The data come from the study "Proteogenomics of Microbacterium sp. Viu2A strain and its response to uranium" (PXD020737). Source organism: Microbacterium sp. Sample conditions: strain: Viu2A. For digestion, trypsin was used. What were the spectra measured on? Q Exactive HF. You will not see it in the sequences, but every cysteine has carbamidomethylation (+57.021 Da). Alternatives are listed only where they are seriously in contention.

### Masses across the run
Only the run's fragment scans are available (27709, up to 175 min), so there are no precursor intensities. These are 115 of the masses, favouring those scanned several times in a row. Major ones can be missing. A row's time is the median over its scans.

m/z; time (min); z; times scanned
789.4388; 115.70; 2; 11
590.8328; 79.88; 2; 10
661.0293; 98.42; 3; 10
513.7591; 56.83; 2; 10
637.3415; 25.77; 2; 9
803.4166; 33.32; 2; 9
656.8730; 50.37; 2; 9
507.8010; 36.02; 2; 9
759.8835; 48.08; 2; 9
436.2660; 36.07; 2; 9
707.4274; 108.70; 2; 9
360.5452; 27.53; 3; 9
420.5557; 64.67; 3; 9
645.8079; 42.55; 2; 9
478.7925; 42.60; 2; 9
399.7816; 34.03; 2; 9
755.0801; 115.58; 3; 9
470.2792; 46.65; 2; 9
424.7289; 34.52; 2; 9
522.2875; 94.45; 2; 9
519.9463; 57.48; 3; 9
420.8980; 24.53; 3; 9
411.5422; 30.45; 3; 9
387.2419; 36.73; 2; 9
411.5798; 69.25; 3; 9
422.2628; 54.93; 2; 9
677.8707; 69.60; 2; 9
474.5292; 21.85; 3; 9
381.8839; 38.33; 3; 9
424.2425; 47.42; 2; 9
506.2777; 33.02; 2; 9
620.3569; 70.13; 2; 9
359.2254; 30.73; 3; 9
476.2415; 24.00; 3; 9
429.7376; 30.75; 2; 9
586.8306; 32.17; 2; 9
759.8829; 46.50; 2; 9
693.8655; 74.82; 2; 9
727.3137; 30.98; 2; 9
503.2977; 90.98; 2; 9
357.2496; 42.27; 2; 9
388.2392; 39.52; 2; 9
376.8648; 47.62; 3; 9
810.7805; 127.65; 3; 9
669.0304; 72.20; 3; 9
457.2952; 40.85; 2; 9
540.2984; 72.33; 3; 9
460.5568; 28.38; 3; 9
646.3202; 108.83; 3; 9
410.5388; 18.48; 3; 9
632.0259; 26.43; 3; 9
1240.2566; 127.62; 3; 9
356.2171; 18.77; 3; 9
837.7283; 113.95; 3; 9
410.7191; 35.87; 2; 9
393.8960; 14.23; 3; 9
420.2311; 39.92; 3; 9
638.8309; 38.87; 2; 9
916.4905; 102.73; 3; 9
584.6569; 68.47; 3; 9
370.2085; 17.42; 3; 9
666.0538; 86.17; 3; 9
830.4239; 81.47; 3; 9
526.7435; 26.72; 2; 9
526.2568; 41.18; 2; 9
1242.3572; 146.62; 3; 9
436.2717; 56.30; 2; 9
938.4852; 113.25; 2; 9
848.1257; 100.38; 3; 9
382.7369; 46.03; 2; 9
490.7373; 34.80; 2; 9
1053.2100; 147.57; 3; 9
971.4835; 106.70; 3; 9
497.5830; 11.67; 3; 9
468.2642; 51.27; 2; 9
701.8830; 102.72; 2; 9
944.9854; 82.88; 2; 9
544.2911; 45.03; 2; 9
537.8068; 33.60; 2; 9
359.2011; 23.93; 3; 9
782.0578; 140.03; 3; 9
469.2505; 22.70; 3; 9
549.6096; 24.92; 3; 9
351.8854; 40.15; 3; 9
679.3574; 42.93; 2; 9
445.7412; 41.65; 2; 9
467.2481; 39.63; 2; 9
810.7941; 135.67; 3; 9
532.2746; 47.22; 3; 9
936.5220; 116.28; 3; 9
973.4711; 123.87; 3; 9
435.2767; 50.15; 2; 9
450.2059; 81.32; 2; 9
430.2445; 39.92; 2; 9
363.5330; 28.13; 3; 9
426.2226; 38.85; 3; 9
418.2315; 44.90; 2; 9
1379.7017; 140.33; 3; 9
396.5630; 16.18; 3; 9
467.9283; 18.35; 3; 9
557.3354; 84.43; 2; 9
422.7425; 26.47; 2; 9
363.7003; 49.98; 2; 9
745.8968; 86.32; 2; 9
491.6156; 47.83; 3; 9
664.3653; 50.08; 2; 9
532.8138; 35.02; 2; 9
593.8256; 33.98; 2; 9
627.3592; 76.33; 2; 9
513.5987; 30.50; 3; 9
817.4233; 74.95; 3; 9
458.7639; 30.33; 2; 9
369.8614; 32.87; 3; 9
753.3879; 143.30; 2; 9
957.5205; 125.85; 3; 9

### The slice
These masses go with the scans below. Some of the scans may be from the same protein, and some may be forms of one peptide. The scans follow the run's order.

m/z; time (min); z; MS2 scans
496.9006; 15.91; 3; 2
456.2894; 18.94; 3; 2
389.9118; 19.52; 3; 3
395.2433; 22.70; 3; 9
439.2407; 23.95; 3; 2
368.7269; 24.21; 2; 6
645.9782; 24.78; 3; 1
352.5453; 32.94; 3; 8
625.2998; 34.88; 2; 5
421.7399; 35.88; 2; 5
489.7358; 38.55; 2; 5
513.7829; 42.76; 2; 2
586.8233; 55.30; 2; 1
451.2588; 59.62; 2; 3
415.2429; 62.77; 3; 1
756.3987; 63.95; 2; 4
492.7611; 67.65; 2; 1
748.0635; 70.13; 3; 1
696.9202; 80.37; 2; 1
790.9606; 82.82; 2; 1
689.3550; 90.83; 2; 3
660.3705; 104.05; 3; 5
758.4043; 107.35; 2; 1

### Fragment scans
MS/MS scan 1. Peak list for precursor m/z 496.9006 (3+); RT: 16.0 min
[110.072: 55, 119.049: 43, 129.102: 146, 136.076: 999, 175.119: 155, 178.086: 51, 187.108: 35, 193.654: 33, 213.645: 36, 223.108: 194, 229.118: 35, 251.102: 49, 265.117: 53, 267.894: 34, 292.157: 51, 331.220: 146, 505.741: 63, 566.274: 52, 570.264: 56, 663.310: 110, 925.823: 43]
Peak labels:
m/z 136.076: Imm-Y
m/z 223.108: a2+
m/z 175.119: y1+
m/z 331.220: y2+
m/z 663.310: y12++
m/z 505.741: y9++
m/z 570.264: y10++
m/z 110.072: Imm-H
m/z 566.274: y4-NH3+
m/z 292.157: y4++
m/z 251.102: b2+
m/z 229.118: int(VE)
m/z 187.108: int(SV)
Assignment: YSVEASGPDHDRR
ID confidence: 99%
Protein: Ribonuclease III (rnc, A0ACD4B1G0, Microbacterium maritypicum)

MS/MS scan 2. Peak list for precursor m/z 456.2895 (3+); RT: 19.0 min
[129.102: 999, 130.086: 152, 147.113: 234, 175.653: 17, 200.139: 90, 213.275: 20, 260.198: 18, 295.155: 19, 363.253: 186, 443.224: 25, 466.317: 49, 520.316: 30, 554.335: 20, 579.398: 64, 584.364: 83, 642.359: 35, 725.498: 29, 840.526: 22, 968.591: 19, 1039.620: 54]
Peak labels:
m/z 129.102: y1-H2O+
m/z 147.113: y1+
m/z 363.253: y6++
m/z 130.086: y1-NH3+
m/z 200.139: b2+
m/z 584.364: y10++
m/z 1039.620: y9+
m/z 466.317: int(VRPI)
m/z 642.359: b6+
m/z 520.316: y9++
m/z 725.498: y6+
m/z 443.224: int(KAQD)
m/z 840.526: y7+
m/z 554.335: b10++
m/z 968.591: y8+
m/z 260.198: y2+
Assignment: AKKAQDVRPIIK
ID confidence: 99%
Protein: 50S ribosomal protein L33 (rpmG, A0ACD4B5S9, Microbacterium maritypicum)

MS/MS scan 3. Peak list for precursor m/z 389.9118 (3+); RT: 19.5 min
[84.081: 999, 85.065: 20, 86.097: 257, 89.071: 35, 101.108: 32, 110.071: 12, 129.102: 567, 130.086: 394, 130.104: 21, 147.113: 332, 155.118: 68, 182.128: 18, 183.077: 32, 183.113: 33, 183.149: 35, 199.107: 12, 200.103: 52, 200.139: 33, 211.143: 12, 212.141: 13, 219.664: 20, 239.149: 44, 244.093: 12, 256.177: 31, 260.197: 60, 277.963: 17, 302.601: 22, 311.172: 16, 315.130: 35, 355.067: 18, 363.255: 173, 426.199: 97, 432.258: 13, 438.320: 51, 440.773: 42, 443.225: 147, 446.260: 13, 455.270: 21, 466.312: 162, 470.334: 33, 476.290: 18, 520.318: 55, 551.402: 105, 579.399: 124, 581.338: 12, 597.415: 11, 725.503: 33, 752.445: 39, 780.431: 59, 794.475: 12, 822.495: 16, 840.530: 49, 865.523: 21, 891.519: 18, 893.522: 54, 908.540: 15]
Compared with scan 2, this peptide measures about 199.13 Da lighter. The peaks in common include scan 2's y1+, y2+, y6+, y6++, y7+ and y9++. Moved by the same mass: scan 2's b6+ to 443.225 (b4+ here).
Peak labels:
m/z 84.081: Imm-K-NH3
m/z 129.102: y1-H2O+
m/z 130.086: y1-NH3+
m/z 147.113: y1+
m/z 86.097: Imm-L/I
m/z 363.255: y6++
m/z 466.312: int(VRPI)
m/z 443.225: b4+
m/z 426.199: b4-NH3+
m/z 260.197: y2+
m/z 520.318: y9++
m/z 840.530: y7+
m/z 315.130: int(AQD)
m/z 470.334: y4+
m/z 200.139: b2+
m/z 183.113: b2-NH3+
m/z 725.503: y6+
m/z 101.108: a1+
m/z 130.104: y1-H2O+ isotope
m/z 476.290: y8-NH3++
m/z 182.128: b2-H2O+
m/z 311.172: b3-NH3+
m/z 446.260: b8-NH3++
Assignment: KAQDVRPIIK
ID confidence: 99%
Protein: 50S ribosomal protein L33 (rpmG, A0ACD4B5S9, Microbacterium maritypicum)

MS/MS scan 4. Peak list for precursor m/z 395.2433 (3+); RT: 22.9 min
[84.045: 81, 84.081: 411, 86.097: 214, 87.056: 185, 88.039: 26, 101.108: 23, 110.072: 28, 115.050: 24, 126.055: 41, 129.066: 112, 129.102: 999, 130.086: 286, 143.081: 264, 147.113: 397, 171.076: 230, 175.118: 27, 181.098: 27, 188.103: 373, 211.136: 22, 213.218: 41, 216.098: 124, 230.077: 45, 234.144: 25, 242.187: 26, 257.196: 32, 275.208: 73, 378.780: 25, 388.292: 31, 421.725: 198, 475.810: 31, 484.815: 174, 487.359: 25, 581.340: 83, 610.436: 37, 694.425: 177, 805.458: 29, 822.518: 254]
Peak labels:
m/z 129.102: y1-H2O+
m/z 84.081: Imm-K-NH3
m/z 147.113: y1+
m/z 188.103: a2+
m/z 130.086: y1-NH3+
m/z 86.097: Imm-L/I
m/z 87.056: a1+
m/z 694.425: int(PDRLVL)
m/z 484.815: y8++
m/z 216.098: b2+
m/z 581.340: int(PDRLV)
m/z 275.208: y2+
m/z 257.196: y2-H2O+
m/z 388.292: y3+
m/z 475.810: y8-H2O++
m/z 88.039: Imm-D
m/z 487.359: y4+
m/z 378.780: y6++
m/z 101.108: Imm-K
Assignment: NTPDRLVLKK
ID confidence: 99%
Protein: 50S ribosomal protein L33 (rpmG, A0ACD4B5S9, Microbacterium maritypicum)

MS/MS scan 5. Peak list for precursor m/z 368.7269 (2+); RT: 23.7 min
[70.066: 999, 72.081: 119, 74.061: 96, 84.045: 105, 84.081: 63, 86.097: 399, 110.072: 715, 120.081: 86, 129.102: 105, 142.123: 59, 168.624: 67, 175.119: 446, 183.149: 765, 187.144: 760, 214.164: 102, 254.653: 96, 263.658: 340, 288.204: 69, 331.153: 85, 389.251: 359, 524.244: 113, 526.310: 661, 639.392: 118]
Peak labels: none made
Assignment: unidentified

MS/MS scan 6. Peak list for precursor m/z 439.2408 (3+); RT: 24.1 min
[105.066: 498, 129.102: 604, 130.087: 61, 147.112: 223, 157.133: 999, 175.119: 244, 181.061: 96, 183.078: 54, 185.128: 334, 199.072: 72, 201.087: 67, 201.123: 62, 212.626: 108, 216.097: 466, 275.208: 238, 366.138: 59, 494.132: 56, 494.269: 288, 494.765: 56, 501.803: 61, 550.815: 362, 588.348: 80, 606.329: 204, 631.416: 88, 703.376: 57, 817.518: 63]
Peak labels:
m/z 216.097: b2+
m/z 550.815: y10++
m/z 494.269: y9++
m/z 175.119: y1+
m/z 606.329: y11-NH3++
m/z 588.348: y5+
m/z 199.072: b2-NH3+
m/z 703.376: y6+
Assignment: SQLAGRDVSQVR
ID confidence: 90%
Protein: Glucosamine-6-phosphate deaminase (nagB, A0ACD4B915, Microbacterium maritypicum)

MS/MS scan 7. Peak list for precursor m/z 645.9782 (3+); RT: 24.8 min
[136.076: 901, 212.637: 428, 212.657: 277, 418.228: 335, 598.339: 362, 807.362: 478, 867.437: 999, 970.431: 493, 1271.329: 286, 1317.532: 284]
Peak labels:
m/z 867.437: y8+
m/z 136.076: Imm-Y
m/z 970.431: b8+
m/z 807.362: b7+
m/z 598.339: y5+
Assignment: YREGDSVYVGPDGKTHR
ID confidence: 90%
Protein: FAD-dependent oxidoreductase (NMQ05_14310, A0ACD4B479, Microbacterium maritypicum)

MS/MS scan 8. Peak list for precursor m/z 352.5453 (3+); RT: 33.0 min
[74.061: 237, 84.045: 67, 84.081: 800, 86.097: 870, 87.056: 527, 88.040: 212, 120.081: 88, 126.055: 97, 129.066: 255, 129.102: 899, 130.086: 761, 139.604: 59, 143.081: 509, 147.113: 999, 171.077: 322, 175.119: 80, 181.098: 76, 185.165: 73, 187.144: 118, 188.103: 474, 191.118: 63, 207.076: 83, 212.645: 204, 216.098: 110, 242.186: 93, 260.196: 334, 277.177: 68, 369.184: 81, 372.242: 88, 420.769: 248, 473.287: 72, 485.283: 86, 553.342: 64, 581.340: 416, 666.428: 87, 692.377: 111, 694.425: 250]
Relative to scan 4, this peptide measures about 128.09 Da lighter. Shared peaks include that scan's b2+ and y1+. Moved by the same mass, divided by the ion's charge: scan 4's y3+ to 260.196 (y2+ here), y8++ to 420.769 (y7++ here).
Peak labels:
m/z 147.113: y1+
m/z 129.102: y1-H2O+
m/z 86.097: Imm-L/I
m/z 84.081: Imm-K-NH3
m/z 130.086: y1-NH3+
m/z 87.056: a1+
m/z 188.103: a2+
m/z 581.340: int(PDRLV)
m/z 260.196: y2+
m/z 694.425: int(PDRLVL)
m/z 420.769: y7++
m/z 74.061: y1++
m/z 88.040: Imm-D
m/z 216.098: b2+
m/z 242.186: y2-H2O+
m/z 372.242: y6++
Assignment: NTPDRLVLK
ID confidence: 99%
Protein: 50S ribosomal protein L33 (rpmG, A0ACD4B5S9, Microbacterium maritypicum)

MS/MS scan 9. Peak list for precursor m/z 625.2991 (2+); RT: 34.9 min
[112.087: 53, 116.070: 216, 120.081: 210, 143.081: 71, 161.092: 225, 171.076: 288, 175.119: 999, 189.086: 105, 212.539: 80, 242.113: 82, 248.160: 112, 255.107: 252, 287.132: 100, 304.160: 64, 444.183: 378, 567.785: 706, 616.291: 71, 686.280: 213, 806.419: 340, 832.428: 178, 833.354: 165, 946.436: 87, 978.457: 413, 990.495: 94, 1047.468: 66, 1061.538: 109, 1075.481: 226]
Peak labels:
m/z 175.119: y1+
m/z 567.785: y9++
m/z 978.457: y8+
m/z 444.183: b4+
m/z 806.419: y6+
m/z 255.107: b2-NH3+
m/z 1075.481: b9+
m/z 686.280: b6+
m/z 120.081: Imm-F
m/z 833.354: b7+
m/z 287.132: y2-NH3+
m/z 946.436: b8+
m/z 616.291: parent-H2O++
m/z 304.160: y2+
m/z 112.087: Imm-R-NH3
Assignment: DRGDNQFLER
ID confidence: 99%
Protein: Small ribosomal subunit protein uS5 (rpsE, A0A4Y4B1K9, Microbacterium maritypicum)

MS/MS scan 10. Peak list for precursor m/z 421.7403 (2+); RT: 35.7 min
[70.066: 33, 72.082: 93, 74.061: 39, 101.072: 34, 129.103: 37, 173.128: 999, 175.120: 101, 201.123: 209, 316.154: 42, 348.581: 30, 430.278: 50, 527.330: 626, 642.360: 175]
Peak labels:
m/z 173.128: a2+
m/z 527.330: y5+
m/z 201.123: b2+
m/z 642.360: y6+
m/z 175.120: y1+
m/z 72.082: Imm-V
m/z 430.278: y4+
m/z 316.154: b3+
m/z 74.061: a1+
m/z 70.066: Imm-P
Assignment: TVDPAALR
ID confidence: 99%
Protein: Fumarylacetoacetate hydrolase family protein (PWF71_04960, A0AAJ5VD74, Microbacterium maritypicum)

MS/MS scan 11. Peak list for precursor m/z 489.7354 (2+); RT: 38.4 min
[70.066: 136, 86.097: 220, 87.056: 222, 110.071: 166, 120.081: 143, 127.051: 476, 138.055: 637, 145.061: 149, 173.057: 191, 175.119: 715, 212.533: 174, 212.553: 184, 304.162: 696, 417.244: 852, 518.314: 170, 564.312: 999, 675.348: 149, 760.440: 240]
Against scan 9, the neutral mass is about 271.13 Da lighter. Recurring here: scan 9's y1+ and y2+. Moved by the same mass: scan 9's b4+ to 173.057 (b2+ here).
Peak labels:
m/z 564.312: y4+
m/z 417.244: y3+
m/z 175.119: y1+
m/z 304.162: y2+
m/z 87.056: Imm-N
m/z 86.097: Imm-L/I
m/z 173.057: b2+
m/z 145.061: a2+
m/z 675.348: y5-NH3+
m/z 120.081: Imm-F
Assignment: GDNQFLER
ID confidence: 99%
Protein: Small ribosomal subunit protein uS5 (rpsE, A0A4Y4B1K9, Microbacterium maritypicum)

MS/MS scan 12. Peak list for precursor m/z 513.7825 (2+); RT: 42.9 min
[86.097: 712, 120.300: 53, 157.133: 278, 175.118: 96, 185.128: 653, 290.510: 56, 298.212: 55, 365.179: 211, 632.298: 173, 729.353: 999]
Peak labels:
m/z 729.353: y6+
m/z 86.097: Imm-L/I
m/z 185.128: b2+
m/z 157.133: a2+
m/z 365.179: y6++
m/z 632.298: y5+
m/z 175.118: y1+
m/z 298.212: b3+
Assignment: LALPAEQER
ID confidence: 99%
Protein: Trimethylamine monooxygenase (PWF71_00465, A0AAJ5VBF2, Microbacterium maritypicum)

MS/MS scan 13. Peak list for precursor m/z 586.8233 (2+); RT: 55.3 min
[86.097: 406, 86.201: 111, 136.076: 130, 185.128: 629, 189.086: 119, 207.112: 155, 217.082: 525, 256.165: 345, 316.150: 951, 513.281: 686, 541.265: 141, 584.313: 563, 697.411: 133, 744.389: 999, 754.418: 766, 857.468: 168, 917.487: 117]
Peak labels:
m/z 754.418: y8+
m/z 513.281: y5+
m/z 185.128: b2+
m/z 584.313: y6+
m/z 86.097: Imm-L/I
m/z 256.165: b3+
m/z 136.076: Imm-Y
m/z 917.487: y9+
Assignment: LAAYGIAPPSGR
ID confidence: 99%
Protein: Phenylacetate-CoA oxygenase subunit PaaJ (paaJ, A0AAD3ZY57, Microbacterium maritypicum)

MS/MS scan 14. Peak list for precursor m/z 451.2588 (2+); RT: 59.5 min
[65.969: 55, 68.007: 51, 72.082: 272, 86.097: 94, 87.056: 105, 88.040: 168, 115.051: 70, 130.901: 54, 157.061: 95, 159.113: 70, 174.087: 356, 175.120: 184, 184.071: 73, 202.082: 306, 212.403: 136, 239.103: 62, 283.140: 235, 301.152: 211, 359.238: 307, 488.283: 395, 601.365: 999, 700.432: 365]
Peak labels:
m/z 601.365: y5+
m/z 488.283: y4+
m/z 700.432: y6+
m/z 174.087: a2+
m/z 359.238: y3+
m/z 202.082: b2+
m/z 72.082: Imm-V
m/z 283.140: b3-H2O+
m/z 301.152: b3+
m/z 175.120: y1+
m/z 87.056: a1+
m/z 86.097: Imm-L/I
m/z 184.071: b2-H2O+
Assignment: NSVLEALR
ID confidence: 99%
Protein: 23S rRNA (Guanosine(2251)-2'-O)-methyltransferase RlmB (rlmB, A0ACD4B478, Microbacterium maritypicum)

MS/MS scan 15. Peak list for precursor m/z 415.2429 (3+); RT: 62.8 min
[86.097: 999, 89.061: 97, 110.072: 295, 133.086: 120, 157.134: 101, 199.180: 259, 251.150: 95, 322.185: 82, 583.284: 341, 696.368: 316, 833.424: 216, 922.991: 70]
Peak labels:
m/z 86.097: Imm-L/I
m/z 583.284: y5+
m/z 696.368: y6+
m/z 110.072: Imm-H
m/z 199.180: a2+
m/z 833.424: y7+
m/z 251.150: int(IH)
m/z 322.185: int(AIH)
Assignment: IIAIHLSYASR
ID confidence: 90%
Protein: Fumarylacetoacetate hydrolase family protein (PWF71_04960, A0AAJ5VD74, Microbacterium maritypicum)

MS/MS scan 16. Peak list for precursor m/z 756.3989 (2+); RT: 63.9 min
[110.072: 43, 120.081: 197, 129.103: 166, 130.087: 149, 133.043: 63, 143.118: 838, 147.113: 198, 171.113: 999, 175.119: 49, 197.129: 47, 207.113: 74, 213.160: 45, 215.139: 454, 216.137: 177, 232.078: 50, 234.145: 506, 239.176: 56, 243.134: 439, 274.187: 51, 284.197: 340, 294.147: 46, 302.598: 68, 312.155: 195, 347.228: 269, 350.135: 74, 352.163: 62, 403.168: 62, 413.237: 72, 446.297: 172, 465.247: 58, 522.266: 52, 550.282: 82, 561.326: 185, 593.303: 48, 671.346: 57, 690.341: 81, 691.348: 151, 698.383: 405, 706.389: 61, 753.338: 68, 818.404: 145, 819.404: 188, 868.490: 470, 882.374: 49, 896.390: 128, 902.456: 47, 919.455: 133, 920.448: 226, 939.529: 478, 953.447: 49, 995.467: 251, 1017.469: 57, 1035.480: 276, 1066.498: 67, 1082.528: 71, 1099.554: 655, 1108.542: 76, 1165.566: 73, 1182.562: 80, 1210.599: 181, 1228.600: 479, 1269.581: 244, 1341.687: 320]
Peak labels:
m/z 171.113: b2+
m/z 143.118: a2+
m/z 1099.554: y10+
m/z 234.145: y2+
m/z 1228.600: y11+
m/z 939.529: y9+
m/z 868.490: y8+
m/z 215.139: int(LE-CO)
m/z 243.134: int(LE)
m/z 698.383: y6+
m/z 284.197: b3+
m/z 1341.687: y12+
m/z 347.228: y3+
m/z 147.113: y1+
m/z 561.326: y5+
m/z 1210.599: y11-H2O+
m/z 216.137: y2-H2O+
m/z 446.297: y4+
m/z 129.103: y1-H2O+
m/z 130.087: y1-NH3+
m/z 550.282: y10++
m/z 1165.566: b11+
m/z 413.237: b4+
m/z 1082.528: y10-NH3+
m/z 1066.498: b10+
m/z 133.043: Imm-C(cam)
m/z 352.163: int(HDV)
m/z 465.247: int(IHDV)
m/z 671.346: y12++
m/z 213.160: int(VL)
m/z 110.072: Imm-H
Assignment: AVLECAGIHDVLSK
ID confidence: 99%
Protein: Small ribosomal subunit protein uS5 (rpsE, A0A4Y4B1K9, Microbacterium maritypicum)

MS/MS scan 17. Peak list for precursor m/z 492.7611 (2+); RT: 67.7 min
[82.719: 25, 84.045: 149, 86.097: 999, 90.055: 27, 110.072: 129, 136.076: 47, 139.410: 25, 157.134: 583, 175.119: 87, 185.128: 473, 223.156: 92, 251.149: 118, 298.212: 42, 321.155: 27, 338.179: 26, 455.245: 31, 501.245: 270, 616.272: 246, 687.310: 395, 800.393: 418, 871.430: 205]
Peak labels:
m/z 86.097: Imm-L/I
m/z 157.134: a2+
m/z 185.128: b2+
m/z 800.393: y6+
m/z 687.310: y5+
m/z 501.245: y3+
m/z 616.272: y4+
m/z 871.430: y7+
m/z 175.119: y1+
m/z 136.076: Imm-Y
m/z 298.212: b3+
m/z 321.155: y2-NH3+
m/z 338.179: y2+
Assignment: LALADYYR
ID confidence: 99%
Protein: Glucosamine-6-phosphate deaminase (nagB, A0ACD4B915, Microbacterium maritypicum)

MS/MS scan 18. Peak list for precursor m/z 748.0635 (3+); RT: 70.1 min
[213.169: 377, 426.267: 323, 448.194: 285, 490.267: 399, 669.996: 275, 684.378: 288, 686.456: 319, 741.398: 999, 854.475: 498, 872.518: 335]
Peak labels:
m/z 741.398: b9+
m/z 854.475: b10+
m/z 872.518: y8+
m/z 686.456: y6+
m/z 684.378: b8+
Assignment: RGAGTAAVGLCGGGGQGEALILTR
ID confidence: 60%
Competing matches: something unlisted (prob. 40%)
Protein: Probable acetyl-CoA acetyltransferase (MLI01_30240, A0A4Y4BBD5, Microbacterium maritypicum), if the peptide is right

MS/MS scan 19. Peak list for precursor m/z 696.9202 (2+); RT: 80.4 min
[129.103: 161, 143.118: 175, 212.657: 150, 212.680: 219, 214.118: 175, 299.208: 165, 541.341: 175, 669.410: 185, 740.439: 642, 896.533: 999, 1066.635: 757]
Peak labels:
m/z 896.533: y9+
m/z 1066.635: y11+
m/z 740.439: y7+
m/z 669.410: y6+
m/z 214.118: b3+
m/z 541.341: y5+
m/z 129.103: a2+
Assignment: GVGIGLGVAQGPIVR
ID confidence: 90%
Protein: Phosphoenolpyruvate-protein phosphotransferase (MLI01_12050, A0A4Y4B7D5, Microbacterium maritypicum)

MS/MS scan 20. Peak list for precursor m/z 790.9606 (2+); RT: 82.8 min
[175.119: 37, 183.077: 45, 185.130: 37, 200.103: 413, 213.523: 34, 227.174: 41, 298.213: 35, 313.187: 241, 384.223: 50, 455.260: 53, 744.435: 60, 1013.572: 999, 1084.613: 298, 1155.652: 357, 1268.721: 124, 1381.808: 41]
Peak labels:
m/z 1013.572: y10+
m/z 200.103: b2+
m/z 1155.652: y12+
m/z 1084.613: y11+
m/z 313.187: b3+
m/z 1268.721: y13+
m/z 744.435: y7+
m/z 183.077: b2-NH3+
m/z 1381.808: y14+
m/z 227.174: int(LL)
m/z 185.130: int(LA)
m/z 175.119: y1+
m/z 298.213: int(LLA)
Assignment: AQLLAAPTAGLSAQLR
ID confidence: 90%
Protein: Fumarylacetoacetate hydrolase family protein (PWF71_04960, A0AAJ5VD74, Microbacterium maritypicum)

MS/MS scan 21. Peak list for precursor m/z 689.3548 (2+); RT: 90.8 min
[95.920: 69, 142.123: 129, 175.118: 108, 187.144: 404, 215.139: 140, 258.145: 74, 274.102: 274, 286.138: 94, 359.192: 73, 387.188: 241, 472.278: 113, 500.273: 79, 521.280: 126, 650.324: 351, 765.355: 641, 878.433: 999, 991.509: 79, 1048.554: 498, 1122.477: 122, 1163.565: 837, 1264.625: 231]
Peak labels:
m/z 878.433: y8+
m/z 1163.565: y11+
m/z 765.355: y7+
m/z 1048.554: y10+
m/z 187.144: a2+
m/z 650.324: y6+
m/z 274.102: int(TDG)
m/z 387.188: b4+
m/z 1264.625: y12+
m/z 215.139: b2+
m/z 521.280: y5+
m/z 472.278: a5+
m/z 175.118: y1+
m/z 286.138: int(DGL)
m/z 500.273: b5+
m/z 991.509: y9+
m/z 359.192: a4+
Assignment: ITDGLLDEFGAAR
ID confidence: 99%
Protein: Alpha-ketoacid dehydrogenase subunit beta (NMQ05_09280, A0ACD4B147, Microbacterium maritypicum)

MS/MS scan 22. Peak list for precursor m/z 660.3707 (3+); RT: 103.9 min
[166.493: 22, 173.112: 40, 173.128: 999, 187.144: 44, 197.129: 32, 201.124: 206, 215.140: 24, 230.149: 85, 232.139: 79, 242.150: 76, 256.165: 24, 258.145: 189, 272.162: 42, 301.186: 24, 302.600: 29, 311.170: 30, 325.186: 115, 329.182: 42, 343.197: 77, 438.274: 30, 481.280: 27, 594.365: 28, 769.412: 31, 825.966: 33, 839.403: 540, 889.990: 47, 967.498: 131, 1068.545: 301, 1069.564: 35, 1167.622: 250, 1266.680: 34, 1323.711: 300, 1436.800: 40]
Peak labels:
m/z 173.128: a2+
m/z 839.403: y7+
m/z 1068.545: y9+
m/z 1323.711: y12+
m/z 1167.622: y10+
m/z 201.124: b2+
m/z 258.145: b3+
m/z 967.498: y8+
m/z 230.149: a3+
m/z 232.139: y2+
m/z 343.197: int(GALT)
m/z 242.150: int(IGA)
m/z 889.990: y17++
m/z 187.144: int(LT-CO)
m/z 272.162: int(TIG)
m/z 329.182: b4+
m/z 1436.800: y13+
m/z 1266.680: y11+
m/z 825.966: y15++
m/z 197.129: int(LT-H2O)
m/z 769.412: y14++
m/z 311.170: b4-H2O+
m/z 256.165: int(GVV)
m/z 301.186: a4+
m/z 215.140: int(LT)
Assignment: SIGALTIGVVTKPFSFEGR
ID confidence: 99%
Protein: Cell division protein FtsZ (ftsZ, A0ACD4BA80, Microbacterium maritypicum)

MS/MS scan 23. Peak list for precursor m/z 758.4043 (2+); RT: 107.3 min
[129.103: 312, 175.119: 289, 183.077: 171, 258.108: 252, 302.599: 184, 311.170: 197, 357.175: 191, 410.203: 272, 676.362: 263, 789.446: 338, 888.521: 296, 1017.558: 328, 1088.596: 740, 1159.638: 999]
Peak labels:
m/z 1159.638: y11+
m/z 1088.596: y10+
m/z 789.446: y7+
m/z 1017.558: y9+
m/z 888.521: y8+
m/z 175.119: y1+
m/z 410.203: b5-H2O+
m/z 676.362: y6+
m/z 258.108: b3+
m/z 357.175: b4+
m/z 183.077: b2-H2O+
Assignment: EAGVAAEVIASITER
ID confidence: 99%
Protein: Alpha-ketoacid dehydrogenase subunit beta (NMQ05_09280, A0ACD4B147, Microbacterium maritypicum)

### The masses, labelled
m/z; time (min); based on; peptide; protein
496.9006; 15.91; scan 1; YSVEASGPDHDRR; rnc
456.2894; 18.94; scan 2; AKKAQDVRPIIK; rpmG
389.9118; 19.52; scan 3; KAQDVRPIIK; rpmG
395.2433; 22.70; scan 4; NTPDRLVLKK; rpmG
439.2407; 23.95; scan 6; SQLAGRDVSQVR; nagB
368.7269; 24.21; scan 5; unknown; -
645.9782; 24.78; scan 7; YREGDSVYVGPDGKTHR; FAD-dependent oxidoreductase (A0ACD4B479)
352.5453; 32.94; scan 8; NTPDRLVLK; rpmG
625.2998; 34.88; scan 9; DRGDNQFLER; rpsE
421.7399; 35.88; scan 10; TVDPAALR; Fumarylacetoacetate hydrolase family protein (A0AAJ5VD74)
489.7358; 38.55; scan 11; GDNQFLER; rpsE
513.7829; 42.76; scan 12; LALPAEQER; Trimethylamine monooxygenase (A0AAJ5VBF2)
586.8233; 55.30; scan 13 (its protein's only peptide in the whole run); LAAYGIAPPSGR; paaJ (rests on one peptide)
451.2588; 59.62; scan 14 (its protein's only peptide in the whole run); NSVLEALR; rlmB (rests on one peptide)
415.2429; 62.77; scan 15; IIAIHLSYASR; Fumarylacetoacetate hydrolase family protein (A0AAJ5VD74)
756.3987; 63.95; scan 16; AVLECAGIHDVLSK; rpsE
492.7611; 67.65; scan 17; LALADYYR; nagB
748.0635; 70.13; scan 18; RGAGTAAVGLCGGGGQGEALILTR (uncertain); Probable acetyl-CoA acetyltransferase (A0A4Y4BBD5), if the peptide is right
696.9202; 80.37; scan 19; GVGIGLGVAQGPIVR; Phosphoenolpyruvate-protein phosphotransferase (A0A4Y4B7D5)
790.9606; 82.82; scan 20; AQLLAAPTAGLSAQLR; Fumarylacetoacetate hydrolase family protein (A0AAJ5VD74)
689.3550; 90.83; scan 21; ITDGLLDEFGAAR; Alpha-ketoacid dehydrogenase subunit beta (A0ACD4B147)
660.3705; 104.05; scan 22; SIGALTIGVVTKPFSFEGR; ftsZ
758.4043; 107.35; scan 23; EAGVAAEVIASITER; Alpha-ketoacid dehydrogenase subunit beta (A0ACD4B147)

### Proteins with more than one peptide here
- Scans 2, 3, 4 and 8: 4 peptides of 50S ribosomal protein L33 (rpmG, A0ACD4B5S9, Microbacterium maritypicum). These scans cover residues 2-13 and 32-41 of its 56 residues.
- Scans 6 and 17: 2 peptides of Glucosamine-6-phosphate deaminase (nagB, A0ACD4B915, Microbacterium maritypicum). These scans cover residues 50-61 and 240-247 of its 259 residues.
- Scans 9, 11 and 16: 3 peptides of Small ribosomal subunit protein uS5 (rpsE, A0A4Y4B1K9, Microbacterium maritypicum). These scans cover residues 54-63 and 162-175 of its 233 residues.
- Scans 10, 15 and 20: 3 peptides of Fumarylacetoacetate hydrolase family protein (PWF71_04960, A0AAJ5VD74, Microbacterium maritypicum). These scans cover residues 33-43, 149-156 and 285-300 of its 511 residues.
- Scans 21 and 23: 2 peptides of Alpha-ketoacid dehydrogenase subunit beta (NMQ05_09280, A0ACD4B147, Microbacterium maritypicum). These scans cover residues 40-52 and 268-282 of its 336 residues.